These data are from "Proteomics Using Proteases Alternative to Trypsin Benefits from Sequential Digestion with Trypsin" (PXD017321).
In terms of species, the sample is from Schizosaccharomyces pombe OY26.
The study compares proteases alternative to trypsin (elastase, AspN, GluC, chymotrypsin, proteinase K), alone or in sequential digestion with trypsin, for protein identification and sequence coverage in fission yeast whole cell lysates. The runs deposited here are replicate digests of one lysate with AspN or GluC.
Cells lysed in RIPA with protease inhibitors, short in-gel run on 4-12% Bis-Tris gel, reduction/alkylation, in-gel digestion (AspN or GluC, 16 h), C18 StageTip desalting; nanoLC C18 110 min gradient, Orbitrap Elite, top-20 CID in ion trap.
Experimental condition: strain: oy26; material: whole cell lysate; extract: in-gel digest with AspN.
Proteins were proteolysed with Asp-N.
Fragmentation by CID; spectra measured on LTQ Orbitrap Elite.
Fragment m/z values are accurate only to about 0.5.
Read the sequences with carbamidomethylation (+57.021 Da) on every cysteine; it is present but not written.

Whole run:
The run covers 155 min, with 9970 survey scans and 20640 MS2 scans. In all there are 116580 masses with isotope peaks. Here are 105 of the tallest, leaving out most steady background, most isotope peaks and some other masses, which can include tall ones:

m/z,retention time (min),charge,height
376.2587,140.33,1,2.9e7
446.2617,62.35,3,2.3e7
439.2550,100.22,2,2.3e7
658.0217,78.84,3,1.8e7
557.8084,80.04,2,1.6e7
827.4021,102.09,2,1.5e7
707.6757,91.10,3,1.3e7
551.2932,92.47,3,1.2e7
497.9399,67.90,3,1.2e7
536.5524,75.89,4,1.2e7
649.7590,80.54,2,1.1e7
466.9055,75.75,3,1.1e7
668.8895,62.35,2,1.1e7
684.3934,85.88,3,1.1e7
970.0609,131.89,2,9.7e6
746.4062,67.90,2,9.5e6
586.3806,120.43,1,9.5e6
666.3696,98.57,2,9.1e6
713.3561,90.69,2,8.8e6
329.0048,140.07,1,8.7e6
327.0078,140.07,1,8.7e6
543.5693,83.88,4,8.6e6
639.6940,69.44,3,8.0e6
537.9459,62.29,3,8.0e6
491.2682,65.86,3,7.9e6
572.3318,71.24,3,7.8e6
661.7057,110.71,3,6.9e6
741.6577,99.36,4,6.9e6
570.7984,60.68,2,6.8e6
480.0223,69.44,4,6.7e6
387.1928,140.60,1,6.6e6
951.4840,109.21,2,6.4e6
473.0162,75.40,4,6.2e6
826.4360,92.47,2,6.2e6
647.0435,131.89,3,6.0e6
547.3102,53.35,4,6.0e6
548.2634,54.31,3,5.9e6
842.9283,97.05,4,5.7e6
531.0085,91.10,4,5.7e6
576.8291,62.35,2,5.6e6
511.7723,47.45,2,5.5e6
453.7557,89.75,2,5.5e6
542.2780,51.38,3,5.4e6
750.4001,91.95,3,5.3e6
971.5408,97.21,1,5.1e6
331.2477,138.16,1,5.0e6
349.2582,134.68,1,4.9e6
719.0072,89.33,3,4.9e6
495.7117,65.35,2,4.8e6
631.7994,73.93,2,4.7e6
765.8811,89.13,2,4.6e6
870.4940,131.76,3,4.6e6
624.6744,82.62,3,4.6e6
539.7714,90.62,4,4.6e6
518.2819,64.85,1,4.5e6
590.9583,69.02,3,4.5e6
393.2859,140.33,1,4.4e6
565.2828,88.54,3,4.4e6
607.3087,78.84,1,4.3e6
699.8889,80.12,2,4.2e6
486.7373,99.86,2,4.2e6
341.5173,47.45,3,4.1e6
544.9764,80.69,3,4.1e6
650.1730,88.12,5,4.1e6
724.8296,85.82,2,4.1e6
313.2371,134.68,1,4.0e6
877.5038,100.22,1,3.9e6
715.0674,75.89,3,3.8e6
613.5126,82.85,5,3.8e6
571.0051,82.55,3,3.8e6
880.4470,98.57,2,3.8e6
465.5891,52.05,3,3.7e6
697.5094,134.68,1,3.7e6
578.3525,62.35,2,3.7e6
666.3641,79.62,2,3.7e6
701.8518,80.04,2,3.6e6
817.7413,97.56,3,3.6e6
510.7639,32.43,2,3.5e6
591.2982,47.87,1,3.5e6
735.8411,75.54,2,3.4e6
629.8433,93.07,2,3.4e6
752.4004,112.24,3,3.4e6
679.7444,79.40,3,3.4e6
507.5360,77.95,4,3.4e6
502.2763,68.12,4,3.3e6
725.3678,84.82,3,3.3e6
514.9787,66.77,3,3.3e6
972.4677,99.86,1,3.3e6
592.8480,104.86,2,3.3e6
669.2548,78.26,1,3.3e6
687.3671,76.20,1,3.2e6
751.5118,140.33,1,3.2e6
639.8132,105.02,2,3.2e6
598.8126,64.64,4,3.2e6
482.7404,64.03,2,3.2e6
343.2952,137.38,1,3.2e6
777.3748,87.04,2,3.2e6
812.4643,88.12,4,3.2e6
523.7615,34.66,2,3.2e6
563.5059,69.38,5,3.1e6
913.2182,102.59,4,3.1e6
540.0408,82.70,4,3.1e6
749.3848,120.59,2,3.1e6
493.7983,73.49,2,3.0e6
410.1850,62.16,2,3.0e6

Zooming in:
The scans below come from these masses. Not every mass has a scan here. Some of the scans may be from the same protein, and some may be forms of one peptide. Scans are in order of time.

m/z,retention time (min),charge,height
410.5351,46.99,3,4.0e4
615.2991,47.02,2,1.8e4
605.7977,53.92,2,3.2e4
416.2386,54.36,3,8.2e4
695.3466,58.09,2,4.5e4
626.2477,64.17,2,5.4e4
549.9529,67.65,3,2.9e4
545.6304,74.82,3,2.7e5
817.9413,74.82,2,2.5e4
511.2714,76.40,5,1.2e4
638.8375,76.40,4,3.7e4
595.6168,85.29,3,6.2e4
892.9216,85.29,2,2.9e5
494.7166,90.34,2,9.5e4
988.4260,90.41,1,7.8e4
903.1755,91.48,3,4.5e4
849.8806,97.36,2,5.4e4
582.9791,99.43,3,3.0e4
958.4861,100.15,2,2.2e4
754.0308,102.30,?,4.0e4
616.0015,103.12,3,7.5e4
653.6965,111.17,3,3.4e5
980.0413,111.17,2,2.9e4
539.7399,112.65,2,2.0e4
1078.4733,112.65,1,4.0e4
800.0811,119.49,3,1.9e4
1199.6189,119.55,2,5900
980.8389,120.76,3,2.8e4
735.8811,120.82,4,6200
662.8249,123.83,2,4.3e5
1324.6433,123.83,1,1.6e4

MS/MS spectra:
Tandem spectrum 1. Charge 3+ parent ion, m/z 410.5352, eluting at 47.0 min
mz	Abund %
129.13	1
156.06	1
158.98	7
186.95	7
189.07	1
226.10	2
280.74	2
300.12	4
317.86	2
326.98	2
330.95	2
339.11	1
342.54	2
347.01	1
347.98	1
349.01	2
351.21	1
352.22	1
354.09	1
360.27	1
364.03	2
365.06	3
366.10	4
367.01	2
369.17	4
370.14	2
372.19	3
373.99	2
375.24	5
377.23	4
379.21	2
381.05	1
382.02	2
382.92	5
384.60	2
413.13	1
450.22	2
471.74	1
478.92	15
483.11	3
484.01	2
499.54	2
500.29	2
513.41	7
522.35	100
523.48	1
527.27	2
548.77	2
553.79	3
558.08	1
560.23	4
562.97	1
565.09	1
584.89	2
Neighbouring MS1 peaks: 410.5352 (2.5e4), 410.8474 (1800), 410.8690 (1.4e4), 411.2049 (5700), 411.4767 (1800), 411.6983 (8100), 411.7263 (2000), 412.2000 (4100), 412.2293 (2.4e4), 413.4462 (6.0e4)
Match: DASGNPKFIGSH (confident)
From: Diphosphomevalonate decarboxylase (mvd1, O13963)
Fragment annotation:
158.98,a2+
186.95,b2+
300.12,y3+
450.22,y8++
478.92,y9++
522.35,y10++
560.23,y5+

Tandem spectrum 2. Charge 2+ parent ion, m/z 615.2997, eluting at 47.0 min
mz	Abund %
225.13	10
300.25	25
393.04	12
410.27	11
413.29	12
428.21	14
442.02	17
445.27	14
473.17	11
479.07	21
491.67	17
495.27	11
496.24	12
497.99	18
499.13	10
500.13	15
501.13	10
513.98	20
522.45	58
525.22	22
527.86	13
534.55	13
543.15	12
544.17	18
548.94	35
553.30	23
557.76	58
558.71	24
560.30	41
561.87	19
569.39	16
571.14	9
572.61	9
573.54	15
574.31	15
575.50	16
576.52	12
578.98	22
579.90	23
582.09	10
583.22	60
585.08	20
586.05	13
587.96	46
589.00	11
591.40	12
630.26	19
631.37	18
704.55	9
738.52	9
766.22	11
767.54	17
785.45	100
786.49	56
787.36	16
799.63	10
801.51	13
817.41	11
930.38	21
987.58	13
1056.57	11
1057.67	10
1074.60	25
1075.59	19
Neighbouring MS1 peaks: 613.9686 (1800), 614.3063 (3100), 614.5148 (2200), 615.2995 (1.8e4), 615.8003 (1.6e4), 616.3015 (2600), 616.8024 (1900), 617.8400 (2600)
Same neutral mass as scan 1, in a different charge state and at about the same time. Shared peaks include scan 1's y3+, y5+ and y10++.
Match: DASGNPKFIGSH (confident)
From: Diphosphomevalonate decarboxylase (mvd1, O13963)
Fragment annotation:
225.13,y2-H2O+
300.25,y3+
413.29,y4+
428.21,b5-NH3+
445.27,b5+
522.45,y10++
525.22,b6-NH3+
548.94,y11-H2O++
557.76,y11++
560.30,y5+
785.45,y7+
786.49,y7+ 13C
817.41,b8+
930.38,b9+
987.58,b10+
1056.57,b11-H2O+
1074.60,b11+
1075.59,b11+ 13C

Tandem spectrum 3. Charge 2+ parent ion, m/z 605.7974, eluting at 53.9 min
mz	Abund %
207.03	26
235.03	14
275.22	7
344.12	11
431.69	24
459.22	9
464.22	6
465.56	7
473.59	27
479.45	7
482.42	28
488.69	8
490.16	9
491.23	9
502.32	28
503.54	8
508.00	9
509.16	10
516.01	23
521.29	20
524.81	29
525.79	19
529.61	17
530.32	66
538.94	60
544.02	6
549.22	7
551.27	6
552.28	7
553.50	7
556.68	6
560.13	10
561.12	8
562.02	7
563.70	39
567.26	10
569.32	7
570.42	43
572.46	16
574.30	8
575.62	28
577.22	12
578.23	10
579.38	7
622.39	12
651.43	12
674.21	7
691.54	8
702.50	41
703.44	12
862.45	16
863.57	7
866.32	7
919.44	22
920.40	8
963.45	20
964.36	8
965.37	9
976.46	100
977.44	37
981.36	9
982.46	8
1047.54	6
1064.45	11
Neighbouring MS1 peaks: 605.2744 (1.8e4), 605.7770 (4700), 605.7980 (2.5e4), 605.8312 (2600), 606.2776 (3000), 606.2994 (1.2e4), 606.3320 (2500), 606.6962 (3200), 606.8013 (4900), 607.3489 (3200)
Match: not identified

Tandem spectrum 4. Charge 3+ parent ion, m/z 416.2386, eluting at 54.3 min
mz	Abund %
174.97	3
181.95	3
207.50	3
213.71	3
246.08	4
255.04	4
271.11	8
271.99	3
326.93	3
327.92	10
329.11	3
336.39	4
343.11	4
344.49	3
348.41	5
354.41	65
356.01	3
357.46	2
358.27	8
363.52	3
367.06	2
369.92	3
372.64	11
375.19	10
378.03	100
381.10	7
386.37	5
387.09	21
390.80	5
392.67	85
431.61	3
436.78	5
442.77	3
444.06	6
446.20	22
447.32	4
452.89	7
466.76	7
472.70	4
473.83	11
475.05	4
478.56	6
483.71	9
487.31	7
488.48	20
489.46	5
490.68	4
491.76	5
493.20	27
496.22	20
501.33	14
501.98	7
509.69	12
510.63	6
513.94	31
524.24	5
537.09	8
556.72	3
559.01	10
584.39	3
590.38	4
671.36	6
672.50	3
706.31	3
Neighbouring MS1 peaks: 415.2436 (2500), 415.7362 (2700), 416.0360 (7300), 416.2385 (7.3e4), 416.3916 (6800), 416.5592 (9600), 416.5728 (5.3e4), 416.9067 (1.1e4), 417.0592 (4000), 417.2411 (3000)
Match: DRLRFIAERA (confident)
From: Threonine dehydratase, mitochondrial (SPBC1677.03c, O94634)
Fragment annotation:
246.08,y2+
271.11,b4++ or y5-H2O++
375.19,y3+
378.03,y9+++
392.67,b6-H2O++ or b6-NH3++
446.20,y4+
447.32,y4+ 13C
488.48,y8++
501.33,b8++
706.31,y6+

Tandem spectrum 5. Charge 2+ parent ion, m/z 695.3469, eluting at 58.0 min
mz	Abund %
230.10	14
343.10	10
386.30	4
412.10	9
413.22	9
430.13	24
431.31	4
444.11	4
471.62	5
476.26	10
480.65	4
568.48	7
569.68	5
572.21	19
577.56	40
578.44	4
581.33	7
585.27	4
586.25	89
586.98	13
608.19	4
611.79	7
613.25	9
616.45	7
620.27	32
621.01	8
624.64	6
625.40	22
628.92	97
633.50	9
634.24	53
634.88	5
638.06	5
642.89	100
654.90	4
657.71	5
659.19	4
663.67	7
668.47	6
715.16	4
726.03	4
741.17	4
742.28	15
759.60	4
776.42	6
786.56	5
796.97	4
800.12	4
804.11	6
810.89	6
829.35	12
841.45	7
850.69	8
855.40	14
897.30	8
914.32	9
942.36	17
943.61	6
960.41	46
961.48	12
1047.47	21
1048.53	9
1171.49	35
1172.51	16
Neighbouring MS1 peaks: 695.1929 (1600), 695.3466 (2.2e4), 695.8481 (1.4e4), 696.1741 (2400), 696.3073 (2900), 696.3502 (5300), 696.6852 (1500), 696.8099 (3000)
Match: DNISPSTAQKEIS (confident)
From: Threonine dehydratase, mitochondrial (SPBC1677.03c, O94634)
Fragment annotation:
230.10,b2+
343.10,b3+
412.10,b4-H2O+
413.22,b4-NH3+
430.13,b4+
431.31,b4+ 13C
476.26,y4+
480.65,y9++
628.92,y12-H2O++
642.89,b12++
715.16,b7+
776.42,y7+
897.30,b9-NH3+
914.32,b9+
942.36,y9-H2O+
960.41,y9+
961.48,y9+ 13C
1047.47,y10+
1048.53,y10+ 13C
1171.49,b11+
1172.51,b11+ 13C

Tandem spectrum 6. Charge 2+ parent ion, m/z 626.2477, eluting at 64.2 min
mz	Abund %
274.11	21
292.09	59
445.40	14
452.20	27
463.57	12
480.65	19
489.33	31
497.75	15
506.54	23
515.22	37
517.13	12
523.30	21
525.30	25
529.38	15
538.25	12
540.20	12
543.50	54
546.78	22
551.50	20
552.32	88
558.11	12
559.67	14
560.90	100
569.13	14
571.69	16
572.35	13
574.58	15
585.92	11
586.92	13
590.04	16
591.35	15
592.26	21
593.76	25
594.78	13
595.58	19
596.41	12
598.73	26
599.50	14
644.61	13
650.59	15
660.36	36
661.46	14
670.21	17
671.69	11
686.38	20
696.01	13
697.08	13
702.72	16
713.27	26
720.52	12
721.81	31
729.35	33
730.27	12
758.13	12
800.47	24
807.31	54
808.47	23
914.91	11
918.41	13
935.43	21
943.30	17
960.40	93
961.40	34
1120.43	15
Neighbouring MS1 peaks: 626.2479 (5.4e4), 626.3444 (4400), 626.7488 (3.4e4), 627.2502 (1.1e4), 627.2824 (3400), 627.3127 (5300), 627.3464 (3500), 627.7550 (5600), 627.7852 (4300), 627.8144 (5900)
Match: DSNQFHACCL (confident)
From: Diphosphomevalonate decarboxylase (mvd1, O13963)
Fragment annotation:
274.11,y2-H2O+
292.09,y2+
452.20,y3+
523.30,y4+
525.30,y8++
560.90,b9++
592.26,b5+
660.36,y5+
661.46,y5+ 13C
729.35,b6+
730.27,b6+ 13C
800.47,b7+
807.31,y6+
808.47,y6+ 13C
918.41,y7-NH3+
935.43,y7+
960.40,b8+
961.40,b8+ 13C
1120.43,b9+

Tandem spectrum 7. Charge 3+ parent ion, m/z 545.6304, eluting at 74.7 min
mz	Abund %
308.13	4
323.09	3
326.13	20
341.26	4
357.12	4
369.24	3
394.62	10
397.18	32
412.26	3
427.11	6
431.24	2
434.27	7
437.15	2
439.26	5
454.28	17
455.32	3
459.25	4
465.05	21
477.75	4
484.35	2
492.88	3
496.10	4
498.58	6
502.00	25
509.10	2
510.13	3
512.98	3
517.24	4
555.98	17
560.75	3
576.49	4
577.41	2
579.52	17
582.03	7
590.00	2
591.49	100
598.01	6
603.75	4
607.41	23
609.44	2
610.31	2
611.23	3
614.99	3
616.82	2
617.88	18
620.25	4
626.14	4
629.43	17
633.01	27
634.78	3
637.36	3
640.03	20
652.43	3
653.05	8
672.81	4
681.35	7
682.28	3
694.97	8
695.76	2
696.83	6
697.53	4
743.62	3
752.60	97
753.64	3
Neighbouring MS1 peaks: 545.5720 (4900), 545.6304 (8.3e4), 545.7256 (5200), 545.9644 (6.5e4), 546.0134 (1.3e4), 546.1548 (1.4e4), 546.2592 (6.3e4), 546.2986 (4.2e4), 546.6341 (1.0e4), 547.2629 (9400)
Match: DPARVAAWSRAPPQL (confident)
From: Uncharacterized protein C1711.08 (SPBC1711.08, Q9P782)
Fragment annotation:
357.12,y3+
394.62,b11+++
454.28,y4+
455.32,y4+ 13C
555.98,b10++
591.49,b11++
640.03,b12++
752.60,b14++

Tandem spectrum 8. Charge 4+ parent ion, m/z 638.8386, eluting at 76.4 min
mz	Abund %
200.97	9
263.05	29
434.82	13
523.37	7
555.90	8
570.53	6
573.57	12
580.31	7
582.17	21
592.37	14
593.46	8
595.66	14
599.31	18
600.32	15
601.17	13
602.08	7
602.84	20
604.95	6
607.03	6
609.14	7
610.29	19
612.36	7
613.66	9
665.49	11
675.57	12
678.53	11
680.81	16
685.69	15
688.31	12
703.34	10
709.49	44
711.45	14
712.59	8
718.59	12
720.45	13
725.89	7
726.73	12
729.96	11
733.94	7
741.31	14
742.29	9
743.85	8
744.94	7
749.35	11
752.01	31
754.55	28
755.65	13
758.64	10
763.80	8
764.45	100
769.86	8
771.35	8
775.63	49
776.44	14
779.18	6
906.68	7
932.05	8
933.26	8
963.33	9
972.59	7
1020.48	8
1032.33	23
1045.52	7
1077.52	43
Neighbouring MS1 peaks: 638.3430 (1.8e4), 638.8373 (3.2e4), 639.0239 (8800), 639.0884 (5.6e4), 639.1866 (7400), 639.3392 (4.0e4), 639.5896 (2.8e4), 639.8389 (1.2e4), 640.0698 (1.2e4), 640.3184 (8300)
Match: DIAKAECARLAKEQNLEVIHPF (confident)
From: Threonine dehydratase, mitochondrial (SPBC1677.03c, O94634)
Fragment annotation:
263.05,y2+
610.29,b6-H2O+
612.36,y5+
680.81,b18+++
685.69,y17+++
709.49,y18+++
718.59,b19+++
741.31,y6+
752.01,y19+++
764.45,b20+++
771.35,b7-NH3+
775.63,y20+++
906.68,b16++
963.33,y16++
1020.48,b18++
1077.52,b19++

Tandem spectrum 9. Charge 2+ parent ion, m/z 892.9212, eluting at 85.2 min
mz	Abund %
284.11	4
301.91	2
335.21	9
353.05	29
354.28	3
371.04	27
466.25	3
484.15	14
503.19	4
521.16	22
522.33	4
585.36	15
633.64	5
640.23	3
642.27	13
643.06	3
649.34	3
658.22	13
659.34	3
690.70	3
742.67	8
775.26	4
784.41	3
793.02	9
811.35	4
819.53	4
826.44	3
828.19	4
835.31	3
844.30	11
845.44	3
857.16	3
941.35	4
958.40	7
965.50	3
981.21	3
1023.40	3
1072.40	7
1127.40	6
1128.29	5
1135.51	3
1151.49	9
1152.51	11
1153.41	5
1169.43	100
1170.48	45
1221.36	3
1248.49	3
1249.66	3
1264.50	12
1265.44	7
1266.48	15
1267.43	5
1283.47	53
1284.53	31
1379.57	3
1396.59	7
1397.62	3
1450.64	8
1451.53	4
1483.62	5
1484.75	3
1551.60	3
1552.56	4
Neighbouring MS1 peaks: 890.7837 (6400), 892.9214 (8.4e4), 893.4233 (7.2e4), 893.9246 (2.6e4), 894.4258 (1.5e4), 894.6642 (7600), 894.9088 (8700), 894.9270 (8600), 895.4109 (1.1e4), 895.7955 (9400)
Match: (+42.01)-SATSINPNNWHWTSK (confident)
From: Uncharacterized protein C1711.08 (SPBC1711.08, Q9P782)
Fragment annotation:
284.11,b3-H2O+
301.91,b3+
335.21,y3+
371.04,b4-H2O+
484.15,b5-H2O+
503.19,y4-H2O+
521.16,y4+
522.33,y4+ 13C
585.36,y9++
640.23,y5-H2O+
642.27,y10++
658.22,y5+
659.34,y5+ 13C
793.02,y13++
844.30,y6+
845.44,y6+ 13C
958.40,y7+
1072.40,y8+
1127.40,b10+
1128.29,b10+ 13C
1151.49,y9-H2O+
1152.51,y9-NH3+
1153.41,y9-NH3+ 13C
1169.43,y9+
1170.48,y9+ 13C
1264.50,b11+
1266.48,y10-NH3+
1267.43,y10-NH3+ 13C
1283.47,y10+
1284.53,y10+ 13C
1379.57,y11-NH3+
1396.59,y11+
1397.62,y11+ 13C
1450.64,b12+
1451.53,b12+ 13C
1483.62,y12+
1484.75,y12+ 13C
1551.60,b13+

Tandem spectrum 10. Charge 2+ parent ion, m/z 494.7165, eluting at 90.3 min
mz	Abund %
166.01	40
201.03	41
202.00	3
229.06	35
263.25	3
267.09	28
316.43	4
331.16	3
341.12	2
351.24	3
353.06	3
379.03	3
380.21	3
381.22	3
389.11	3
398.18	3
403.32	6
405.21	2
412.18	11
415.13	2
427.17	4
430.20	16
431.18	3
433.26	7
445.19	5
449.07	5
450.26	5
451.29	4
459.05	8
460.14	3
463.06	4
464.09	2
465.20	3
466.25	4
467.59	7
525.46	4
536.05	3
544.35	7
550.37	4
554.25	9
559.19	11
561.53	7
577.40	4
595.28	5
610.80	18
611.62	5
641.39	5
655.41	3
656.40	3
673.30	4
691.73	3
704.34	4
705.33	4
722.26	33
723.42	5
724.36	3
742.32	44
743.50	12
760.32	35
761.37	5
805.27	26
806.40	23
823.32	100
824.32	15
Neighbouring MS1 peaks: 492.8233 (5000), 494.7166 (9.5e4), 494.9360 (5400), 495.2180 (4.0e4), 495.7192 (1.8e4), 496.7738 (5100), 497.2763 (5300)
Match: DISENYTF (confident)
From: Uncharacterized protein C1711.08 (SPBC1711.08, Q9P782)
Fragment annotation:
166.01,y1+
201.03,a2+
229.06,b2+
267.09,y2+
412.18,y3-H2O+
427.17,b4-H2O+
430.20,y3+
431.18,y3+ 13C
445.19,b4+
559.19,b5+
673.30,y5+
704.34,b6-H2O+
722.26,b6+
723.42,b6+ 13C
760.32,y6+
761.37,y6+ 13C
805.27,b7-H2O+
823.32,b7+
824.32,b7+ 13C

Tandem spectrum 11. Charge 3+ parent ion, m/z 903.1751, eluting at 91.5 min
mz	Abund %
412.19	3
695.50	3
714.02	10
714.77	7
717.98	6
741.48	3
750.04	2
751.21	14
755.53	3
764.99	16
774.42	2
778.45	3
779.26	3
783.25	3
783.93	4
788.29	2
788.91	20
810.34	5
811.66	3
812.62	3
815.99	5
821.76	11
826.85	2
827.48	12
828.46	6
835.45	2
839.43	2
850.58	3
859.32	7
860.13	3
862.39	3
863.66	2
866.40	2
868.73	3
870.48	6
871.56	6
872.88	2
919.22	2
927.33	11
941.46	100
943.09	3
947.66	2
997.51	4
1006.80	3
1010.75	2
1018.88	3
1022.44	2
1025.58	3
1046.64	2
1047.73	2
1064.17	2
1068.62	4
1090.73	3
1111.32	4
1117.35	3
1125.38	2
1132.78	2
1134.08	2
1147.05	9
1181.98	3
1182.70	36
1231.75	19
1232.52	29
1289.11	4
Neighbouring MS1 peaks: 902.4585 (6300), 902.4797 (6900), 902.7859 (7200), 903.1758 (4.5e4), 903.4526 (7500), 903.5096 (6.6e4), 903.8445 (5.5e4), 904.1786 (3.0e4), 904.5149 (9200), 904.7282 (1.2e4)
Match: (+42.01)-TTVKRTVRLITDQNVLPGGEAAVLN (fairly confident)
From: Transcription initiation factor TFIID subunit 14 (tfg3, O94436)
Fragment annotation:
714.02,b12++
764.99,b21+++
788.91,y22+++ or b22+++
821.76,b23+++
827.48,y9+
941.46,b16++
1046.64,b19++
1111.32,b20++
1147.05,b21++
1231.75,b23++
1232.52,y23++

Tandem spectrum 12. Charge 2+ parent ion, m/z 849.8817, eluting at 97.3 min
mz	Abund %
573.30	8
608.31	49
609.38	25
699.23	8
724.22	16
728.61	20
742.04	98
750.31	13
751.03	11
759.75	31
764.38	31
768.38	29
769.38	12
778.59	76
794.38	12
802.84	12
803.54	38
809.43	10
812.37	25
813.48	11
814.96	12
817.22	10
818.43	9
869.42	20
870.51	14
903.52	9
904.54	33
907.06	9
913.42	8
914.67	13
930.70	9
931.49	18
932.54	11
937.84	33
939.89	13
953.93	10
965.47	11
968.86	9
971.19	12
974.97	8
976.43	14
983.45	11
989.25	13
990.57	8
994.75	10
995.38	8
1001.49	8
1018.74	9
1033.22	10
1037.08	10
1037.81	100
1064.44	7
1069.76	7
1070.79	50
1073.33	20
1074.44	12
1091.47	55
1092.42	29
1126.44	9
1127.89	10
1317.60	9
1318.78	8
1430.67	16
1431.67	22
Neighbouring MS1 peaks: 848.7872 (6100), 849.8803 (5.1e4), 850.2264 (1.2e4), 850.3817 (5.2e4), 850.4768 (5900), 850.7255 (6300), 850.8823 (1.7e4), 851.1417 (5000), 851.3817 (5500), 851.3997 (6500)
Match: DGVEATGSITCPELSY (fairly confident)
From: Uncharacterized protein C1711.08 (SPBC1711.08, Q9P782)
Fragment annotation:
573.30,b6+
608.31,y5+
609.38,y5+ 13C
699.23,b8-H2O+
750.31,y6-H2O+
768.38,y6+
769.38,y6+ 13C
812.37,b9-H2O+
813.48,b9-H2O+ 13C
869.42,y7+
870.51,y7+ 13C
903.52,a10+
913.42,b10-H2O+
931.49,b10+
932.54,b10+ 13C
1091.47,b11+
1092.42,b11+ 13C
1126.44,y10+
1317.60,b13+
1318.78,b13+ 13C
1430.67,b14+

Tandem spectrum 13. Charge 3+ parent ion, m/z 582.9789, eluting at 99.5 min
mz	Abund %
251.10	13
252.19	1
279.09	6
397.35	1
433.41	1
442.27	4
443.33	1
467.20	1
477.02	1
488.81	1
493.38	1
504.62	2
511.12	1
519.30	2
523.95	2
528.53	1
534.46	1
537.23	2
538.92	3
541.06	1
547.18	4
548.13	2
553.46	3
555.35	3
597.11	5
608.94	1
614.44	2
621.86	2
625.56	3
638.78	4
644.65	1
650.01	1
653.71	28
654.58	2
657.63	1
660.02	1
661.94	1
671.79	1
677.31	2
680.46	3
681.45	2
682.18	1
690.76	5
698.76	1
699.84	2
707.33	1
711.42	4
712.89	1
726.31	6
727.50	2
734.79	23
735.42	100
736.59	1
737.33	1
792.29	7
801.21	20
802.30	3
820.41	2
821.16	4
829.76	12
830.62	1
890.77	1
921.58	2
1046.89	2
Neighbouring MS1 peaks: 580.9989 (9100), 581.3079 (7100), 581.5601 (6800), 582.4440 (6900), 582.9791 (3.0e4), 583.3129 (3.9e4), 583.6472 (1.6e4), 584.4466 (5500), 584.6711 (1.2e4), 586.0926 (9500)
Match: DYYIRPIKTVFGFGA (confident)
From: Uncharacterized protein C1711.08 (SPBC1711.08, Q9P782)
Fragment annotation:
251.10,a2+
279.09,b2+
442.27,b3+
443.33,b3+ 13C
555.35,b4+
597.11,y11++
625.56,b10++
653.71,y12++
680.46,y7-H2O+
711.42,b5+
734.79,y13++
801.21,b13++
829.76,b14++

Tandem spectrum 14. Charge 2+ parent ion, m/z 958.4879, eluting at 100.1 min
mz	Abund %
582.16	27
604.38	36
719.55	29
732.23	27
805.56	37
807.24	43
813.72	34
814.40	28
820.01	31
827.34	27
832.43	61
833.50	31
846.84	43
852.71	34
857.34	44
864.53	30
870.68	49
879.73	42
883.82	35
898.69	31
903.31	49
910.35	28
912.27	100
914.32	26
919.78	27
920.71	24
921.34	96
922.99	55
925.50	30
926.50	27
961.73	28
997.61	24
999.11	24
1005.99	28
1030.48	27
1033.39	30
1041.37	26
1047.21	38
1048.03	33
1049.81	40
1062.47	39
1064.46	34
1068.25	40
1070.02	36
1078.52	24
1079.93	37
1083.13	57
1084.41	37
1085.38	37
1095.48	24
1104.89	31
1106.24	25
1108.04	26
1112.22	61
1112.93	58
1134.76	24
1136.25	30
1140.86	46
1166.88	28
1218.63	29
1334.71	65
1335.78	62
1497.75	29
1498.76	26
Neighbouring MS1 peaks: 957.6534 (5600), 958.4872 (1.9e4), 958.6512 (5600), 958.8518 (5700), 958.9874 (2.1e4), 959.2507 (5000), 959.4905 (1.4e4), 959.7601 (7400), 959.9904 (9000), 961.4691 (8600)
Match: DLKFSQIQSSTVYELTG (confident)
From: Uncharacterized protein C553.06 (SPCC553.06, O74943)
Fragment annotation:
582.16,y5+
719.55,b6+
814.40,b7-H2O+
832.43,b7+
833.50,b7+ 13C
1030.48,b9-NH3+
1084.41,y10+
1134.76,b10+
1218.63,b11-NH3+
1334.71,b12+
1335.78,b12+ 13C
1497.75,b13+
1498.76,b13+ 13C

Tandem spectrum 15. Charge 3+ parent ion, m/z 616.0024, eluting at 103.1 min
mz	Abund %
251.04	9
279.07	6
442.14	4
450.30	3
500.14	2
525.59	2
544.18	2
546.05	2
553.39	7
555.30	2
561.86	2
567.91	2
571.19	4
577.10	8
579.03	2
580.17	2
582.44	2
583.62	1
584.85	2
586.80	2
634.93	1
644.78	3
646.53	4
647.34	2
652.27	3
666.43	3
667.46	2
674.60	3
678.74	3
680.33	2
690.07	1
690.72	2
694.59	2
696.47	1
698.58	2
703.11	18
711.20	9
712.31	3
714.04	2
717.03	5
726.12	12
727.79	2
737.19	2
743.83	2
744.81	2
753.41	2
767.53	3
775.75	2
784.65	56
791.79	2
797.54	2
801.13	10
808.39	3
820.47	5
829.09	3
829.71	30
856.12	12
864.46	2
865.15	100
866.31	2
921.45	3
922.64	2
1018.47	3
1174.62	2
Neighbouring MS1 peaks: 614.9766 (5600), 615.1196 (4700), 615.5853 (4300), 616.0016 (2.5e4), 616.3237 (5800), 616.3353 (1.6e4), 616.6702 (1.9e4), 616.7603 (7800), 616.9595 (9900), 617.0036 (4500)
Against scan 13, this peptide measures about 99.07 Da heavier. Shared peaks include that scan's b2+, b3+, b4+, b5+, b13++ and b14++. Moved by the same mass, divided by the ion's charge: that scan's y11++ to 646.53 (y12++ here), y12++ to 703.11 (y13++ here), y13++ to 784.65 (y14++ here).
Match: DYYIRPIKTVFGFGAV (confident)
From: Uncharacterized protein C1711.08 (SPBC1711.08, Q9P782)
Fragment annotation:
251.04,a2+
279.07,b2+
442.14,b3+
450.30,y5+
555.30,b4+
577.10,b15+++
646.53,y12++
703.11,y13++
711.20,b5+
712.31,b5+ 13C
784.65,y14++
801.13,b13++
808.39,b6+
820.47,b14-H2O++
829.71,b14++
856.12,b15-H2O++
865.15,b15++
921.45,b7+
922.64,b7+ 13C

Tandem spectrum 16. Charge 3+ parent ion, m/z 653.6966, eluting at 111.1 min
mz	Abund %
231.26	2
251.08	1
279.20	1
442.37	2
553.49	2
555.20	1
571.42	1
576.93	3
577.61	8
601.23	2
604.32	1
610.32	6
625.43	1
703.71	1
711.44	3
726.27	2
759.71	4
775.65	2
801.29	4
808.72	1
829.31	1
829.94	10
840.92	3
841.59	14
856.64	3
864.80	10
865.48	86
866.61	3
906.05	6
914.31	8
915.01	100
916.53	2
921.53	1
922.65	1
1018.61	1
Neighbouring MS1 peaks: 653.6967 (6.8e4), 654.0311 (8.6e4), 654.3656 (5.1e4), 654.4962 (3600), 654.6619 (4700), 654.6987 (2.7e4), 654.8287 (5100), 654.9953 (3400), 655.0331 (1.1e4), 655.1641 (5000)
Compared with scan 15, the neutral mass is about 113.08 Da heavier. Shared peaks include scan 15's b5+, b13++, b14++ and b15++. Moved by the same mass, divided by the ion's charge: that scan's y13++ to 759.71 (y14++ here), y14++ to 840.92 (y15++ here).
Match: DYYIRPIKTVFGFGAVL (fairly confident)
From: Uncharacterized protein C1711.08 (SPBC1711.08, Q9P782)
Fragment annotation:
610.32,b16+++
711.44,b5+
759.71,y14++
801.29,b13++
829.94,b14++
840.92,y15++
864.80,b15++

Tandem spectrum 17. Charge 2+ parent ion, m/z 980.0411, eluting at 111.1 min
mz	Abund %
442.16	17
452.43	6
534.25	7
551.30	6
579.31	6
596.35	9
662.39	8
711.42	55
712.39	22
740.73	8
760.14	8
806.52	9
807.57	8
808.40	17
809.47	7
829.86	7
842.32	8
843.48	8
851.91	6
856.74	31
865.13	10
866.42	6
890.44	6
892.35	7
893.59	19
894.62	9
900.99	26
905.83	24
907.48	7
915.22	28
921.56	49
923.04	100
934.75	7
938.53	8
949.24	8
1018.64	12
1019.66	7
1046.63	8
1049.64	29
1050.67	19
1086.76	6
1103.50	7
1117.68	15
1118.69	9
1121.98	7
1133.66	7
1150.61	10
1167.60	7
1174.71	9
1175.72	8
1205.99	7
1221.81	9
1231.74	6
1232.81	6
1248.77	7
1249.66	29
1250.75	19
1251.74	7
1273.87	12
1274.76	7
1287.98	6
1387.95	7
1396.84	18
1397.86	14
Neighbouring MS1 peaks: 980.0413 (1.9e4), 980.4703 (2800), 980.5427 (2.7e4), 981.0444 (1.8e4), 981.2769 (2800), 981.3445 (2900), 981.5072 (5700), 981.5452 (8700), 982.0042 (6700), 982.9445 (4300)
Compared with scan 15, this peptide measures about 113.08 Da heavier. Recurring here: that scan's b3+, b5+, b6+, b7+ and b15++.
Match: DYYIRPIKTVFGFGAVL (confident)
From: Uncharacterized protein C1711.08 (SPBC1711.08, Q9P782)
Fragment annotation:
442.16,b3+
711.42,b5+
712.39,b5+ 13C
808.40,b6+
865.13,b15++
893.59,a7+
921.56,b7+
1049.64,b8+
1050.67,b8+ 13C
1150.61,b9+
1248.77,y12+
1249.66,b10+
1250.75,b10+ 13C
1396.84,b11+
1397.86,b11+ 13C

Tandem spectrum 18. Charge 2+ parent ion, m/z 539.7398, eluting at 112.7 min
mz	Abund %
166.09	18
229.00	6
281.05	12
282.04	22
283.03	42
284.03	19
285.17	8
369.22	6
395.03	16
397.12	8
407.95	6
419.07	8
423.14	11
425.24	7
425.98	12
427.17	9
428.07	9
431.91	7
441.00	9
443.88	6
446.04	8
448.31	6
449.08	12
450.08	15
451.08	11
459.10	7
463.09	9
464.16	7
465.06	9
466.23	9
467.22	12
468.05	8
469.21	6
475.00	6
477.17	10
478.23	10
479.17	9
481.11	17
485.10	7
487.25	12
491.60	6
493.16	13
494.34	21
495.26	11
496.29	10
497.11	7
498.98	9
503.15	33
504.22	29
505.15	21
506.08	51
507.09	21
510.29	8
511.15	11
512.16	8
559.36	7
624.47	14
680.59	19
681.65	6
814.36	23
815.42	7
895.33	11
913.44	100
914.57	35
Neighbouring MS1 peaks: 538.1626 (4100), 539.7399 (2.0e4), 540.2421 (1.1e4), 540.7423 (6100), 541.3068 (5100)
Match: DLGYSDYVF (fairly confident)
From: Uncharacterized protein C1711.08 (SPBC1711.08, Q9P782)
Fragment annotation:
166.09,y1+
229.00,b2+
428.07,y3+
449.08,b4+
814.36,b7+
815.42,b7+ 13C
895.33,b8-H2O+
913.44,b8+
914.57,b8+ 13C

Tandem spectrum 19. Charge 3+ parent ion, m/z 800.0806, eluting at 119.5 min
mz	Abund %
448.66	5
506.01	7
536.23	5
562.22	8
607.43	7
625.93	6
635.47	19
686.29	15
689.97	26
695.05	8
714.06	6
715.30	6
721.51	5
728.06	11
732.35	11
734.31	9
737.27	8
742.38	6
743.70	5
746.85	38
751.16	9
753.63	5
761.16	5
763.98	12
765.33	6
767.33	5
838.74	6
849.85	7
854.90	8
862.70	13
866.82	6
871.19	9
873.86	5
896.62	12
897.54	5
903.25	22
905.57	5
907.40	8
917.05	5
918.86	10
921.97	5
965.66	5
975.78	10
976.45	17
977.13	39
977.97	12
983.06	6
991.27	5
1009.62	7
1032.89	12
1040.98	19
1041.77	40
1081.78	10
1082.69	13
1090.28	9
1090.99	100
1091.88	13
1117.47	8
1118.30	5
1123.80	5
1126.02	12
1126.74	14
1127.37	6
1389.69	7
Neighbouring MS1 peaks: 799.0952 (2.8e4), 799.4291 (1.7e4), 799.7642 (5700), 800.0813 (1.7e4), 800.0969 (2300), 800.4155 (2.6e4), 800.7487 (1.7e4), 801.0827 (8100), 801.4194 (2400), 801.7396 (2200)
Match: DRATELPLILQQISEQNMVAE (confident)
From: Threonine dehydratase, mitochondrial (SPBC1677.03c, O94634)
Fragment annotation:
562.22,b10++
625.93,b11++
686.29,b6+
689.97,b12++
746.85,b13++
765.33,b7-H2O+
896.62,b8+
897.54,b8+ 13C
907.40,y8+
918.86,b16++
975.78,b17++
1009.62,b9+
1040.98,b18++
1081.78,b19-H2O++
1090.99,b19++
1126.02,b20++
1389.69,y12+

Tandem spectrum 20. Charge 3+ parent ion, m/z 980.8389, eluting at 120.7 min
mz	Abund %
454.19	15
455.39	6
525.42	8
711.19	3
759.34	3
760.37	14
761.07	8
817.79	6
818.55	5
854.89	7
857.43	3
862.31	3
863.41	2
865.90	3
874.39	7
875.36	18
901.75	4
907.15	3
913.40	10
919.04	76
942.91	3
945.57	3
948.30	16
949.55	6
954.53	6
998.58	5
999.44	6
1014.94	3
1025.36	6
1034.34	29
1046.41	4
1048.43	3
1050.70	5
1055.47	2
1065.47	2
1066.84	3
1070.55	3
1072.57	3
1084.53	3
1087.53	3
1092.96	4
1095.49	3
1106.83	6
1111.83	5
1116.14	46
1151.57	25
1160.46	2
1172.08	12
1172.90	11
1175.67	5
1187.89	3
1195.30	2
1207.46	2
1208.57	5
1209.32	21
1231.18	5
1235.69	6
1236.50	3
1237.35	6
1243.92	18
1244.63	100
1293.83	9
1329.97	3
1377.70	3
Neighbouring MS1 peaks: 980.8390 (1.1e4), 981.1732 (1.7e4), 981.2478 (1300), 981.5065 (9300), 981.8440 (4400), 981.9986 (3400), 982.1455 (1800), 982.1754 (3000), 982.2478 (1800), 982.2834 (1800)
Compared with scan 7, the neutral mass is about 1305.63 Da heavier. Shared peaks include scan 7's y4+. Moved by the same mass, divided by the ion's charge: that scan's b10++ to 1208.57 (b22++ here), b11++ to 1243.92 (b23++ here).
Match: DAPANELYATFLDPARVAAWSRAPPQL (confident)
From: Uncharacterized protein C1711.08 (SPBC1711.08, Q9P782)
Fragment annotation:
454.19,y4+
455.39,y4+ 13C
525.42,y5+
919.04,y25+++
945.57,b9+
948.30,y17++
954.53,y8+
998.58,y18++
1034.34,y19++
1046.41,b10+
1172.08,y21++
1208.57,b22++
1243.92,b23++
1293.83,y23++
1377.70,y25++

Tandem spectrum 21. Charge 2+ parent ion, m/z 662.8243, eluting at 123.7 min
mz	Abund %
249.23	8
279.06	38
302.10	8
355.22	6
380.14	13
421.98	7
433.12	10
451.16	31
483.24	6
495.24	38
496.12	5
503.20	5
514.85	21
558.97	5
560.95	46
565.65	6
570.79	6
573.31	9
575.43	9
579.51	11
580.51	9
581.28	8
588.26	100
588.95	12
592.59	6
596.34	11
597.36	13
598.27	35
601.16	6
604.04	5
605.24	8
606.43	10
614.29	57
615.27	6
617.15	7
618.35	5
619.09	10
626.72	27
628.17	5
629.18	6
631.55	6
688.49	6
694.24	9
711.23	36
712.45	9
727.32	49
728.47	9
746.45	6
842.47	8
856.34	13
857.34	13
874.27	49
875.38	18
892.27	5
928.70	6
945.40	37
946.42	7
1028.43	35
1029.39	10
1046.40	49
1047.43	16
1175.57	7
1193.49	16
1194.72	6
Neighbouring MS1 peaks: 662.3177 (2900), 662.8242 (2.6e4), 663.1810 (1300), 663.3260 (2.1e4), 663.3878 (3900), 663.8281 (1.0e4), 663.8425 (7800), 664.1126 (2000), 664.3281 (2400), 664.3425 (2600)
Match: DAPANELYATFL (confident)
From: Uncharacterized protein C1711.08 (SPBC1711.08, Q9P782)
Fragment annotation:
279.06,y2+
355.22,b4+
380.14,y3+
433.12,y4-H2O+
451.16,y4+
598.27,b6+
614.29,y5+
615.27,y5+ 13C
694.24,b7-NH3+
711.23,b7+
727.32,y6+
728.47,y6+ 13C
856.34,y7+
874.27,b8+
875.38,b8+ 13C
945.40,b9+
946.42,b9+ 13C
1028.43,b10-H2O+
1046.40,b10+
1047.43,b10+ 13C
1175.57,b11-H2O+
1193.49,b11+

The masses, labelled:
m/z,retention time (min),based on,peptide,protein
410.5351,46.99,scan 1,DASGNPKFIGSH,mvd1
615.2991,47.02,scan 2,DASGNPKFIGSH,mvd1
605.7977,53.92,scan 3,unlabelled,-
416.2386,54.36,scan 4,DRLRFIAERA,SPBC1677.03c
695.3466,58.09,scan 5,DNISPSTAQKEIS,SPBC1677.03c
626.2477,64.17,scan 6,DSNQFHACCL,mvd1
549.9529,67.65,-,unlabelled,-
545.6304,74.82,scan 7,DPARVAAWSRAPPQL,SPBC1711.08
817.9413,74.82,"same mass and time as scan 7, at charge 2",DPARVAAWSRAPPQL,SPBC1711.08
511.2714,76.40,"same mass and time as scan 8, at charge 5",DIAKAECARLAKEQNLEVIHPF,SPBC1677.03c
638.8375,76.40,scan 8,DIAKAECARLAKEQNLEVIHPF,SPBC1677.03c
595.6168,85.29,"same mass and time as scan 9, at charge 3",(+42.01)-SATSINPNNWHWTSK,SPBC1711.08
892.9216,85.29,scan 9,(+42.01)-SATSINPNNWHWTSK,SPBC1711.08
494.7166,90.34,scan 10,DISENYTF,SPBC1711.08
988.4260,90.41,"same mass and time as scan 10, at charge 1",DISENYTF,SPBC1711.08
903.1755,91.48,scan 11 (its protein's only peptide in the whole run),(+42.01)-TTVKRTVRLITDQNVLPGGEAAVLN,tfg3 (rests on one peptide)
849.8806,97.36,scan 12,DGVEATGSITCPELSY,SPBC1711.08
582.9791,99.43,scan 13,DYYIRPIKTVFGFGA,SPBC1711.08
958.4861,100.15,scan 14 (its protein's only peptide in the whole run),DLKFSQIQSSTVYELTG,SPCC553.06 (rests on one peptide)
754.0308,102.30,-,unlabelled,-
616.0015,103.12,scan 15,DYYIRPIKTVFGFGAV,SPBC1711.08
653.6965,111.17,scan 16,DYYIRPIKTVFGFGAVL,SPBC1711.08
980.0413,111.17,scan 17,DYYIRPIKTVFGFGAVL,SPBC1711.08
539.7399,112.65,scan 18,DLGYSDYVF,SPBC1711.08
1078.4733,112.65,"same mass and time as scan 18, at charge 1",DLGYSDYVF,SPBC1711.08
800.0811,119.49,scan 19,DRATELPLILQQISEQNMVAE,SPBC1677.03c
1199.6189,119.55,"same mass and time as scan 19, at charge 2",DRATELPLILQQISEQNMVAE,SPBC1677.03c
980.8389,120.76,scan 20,DAPANELYATFLDPARVAAWSRAPPQL,SPBC1711.08
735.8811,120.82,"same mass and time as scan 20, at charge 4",DAPANELYATFLDPARVAAWSRAPPQL,SPBC1711.08
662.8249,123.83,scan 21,DAPANELYATFL,SPBC1711.08
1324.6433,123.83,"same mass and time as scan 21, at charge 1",DAPANELYATFL,SPBC1711.08

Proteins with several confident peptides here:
- Scans 1, 2 and 6: 2 peptides of Diphosphomevalonate decarboxylase (mvd1, O13963). These scans cover residues 259-268 and 382-393 of its 393 residues.
- Scans 4, 5, 8 and 19: 4 peptides of Threonine dehydratase, mitochondrial (SPBC1677.03c, O94634). These scans cover residues 67-79, 218-239, 408-417 and 473-493 of its 600 residues.
- Scans 7, 9, 10, 12, 13, 15, 16, 17, 18, 20 and 21: 10 peptides of Uncharacterized protein C1711.08 (SPBC1711.08, Q9P782). These scans cover residues 2-16, 81-105, 207-241 and 320-336 of its 336 residues.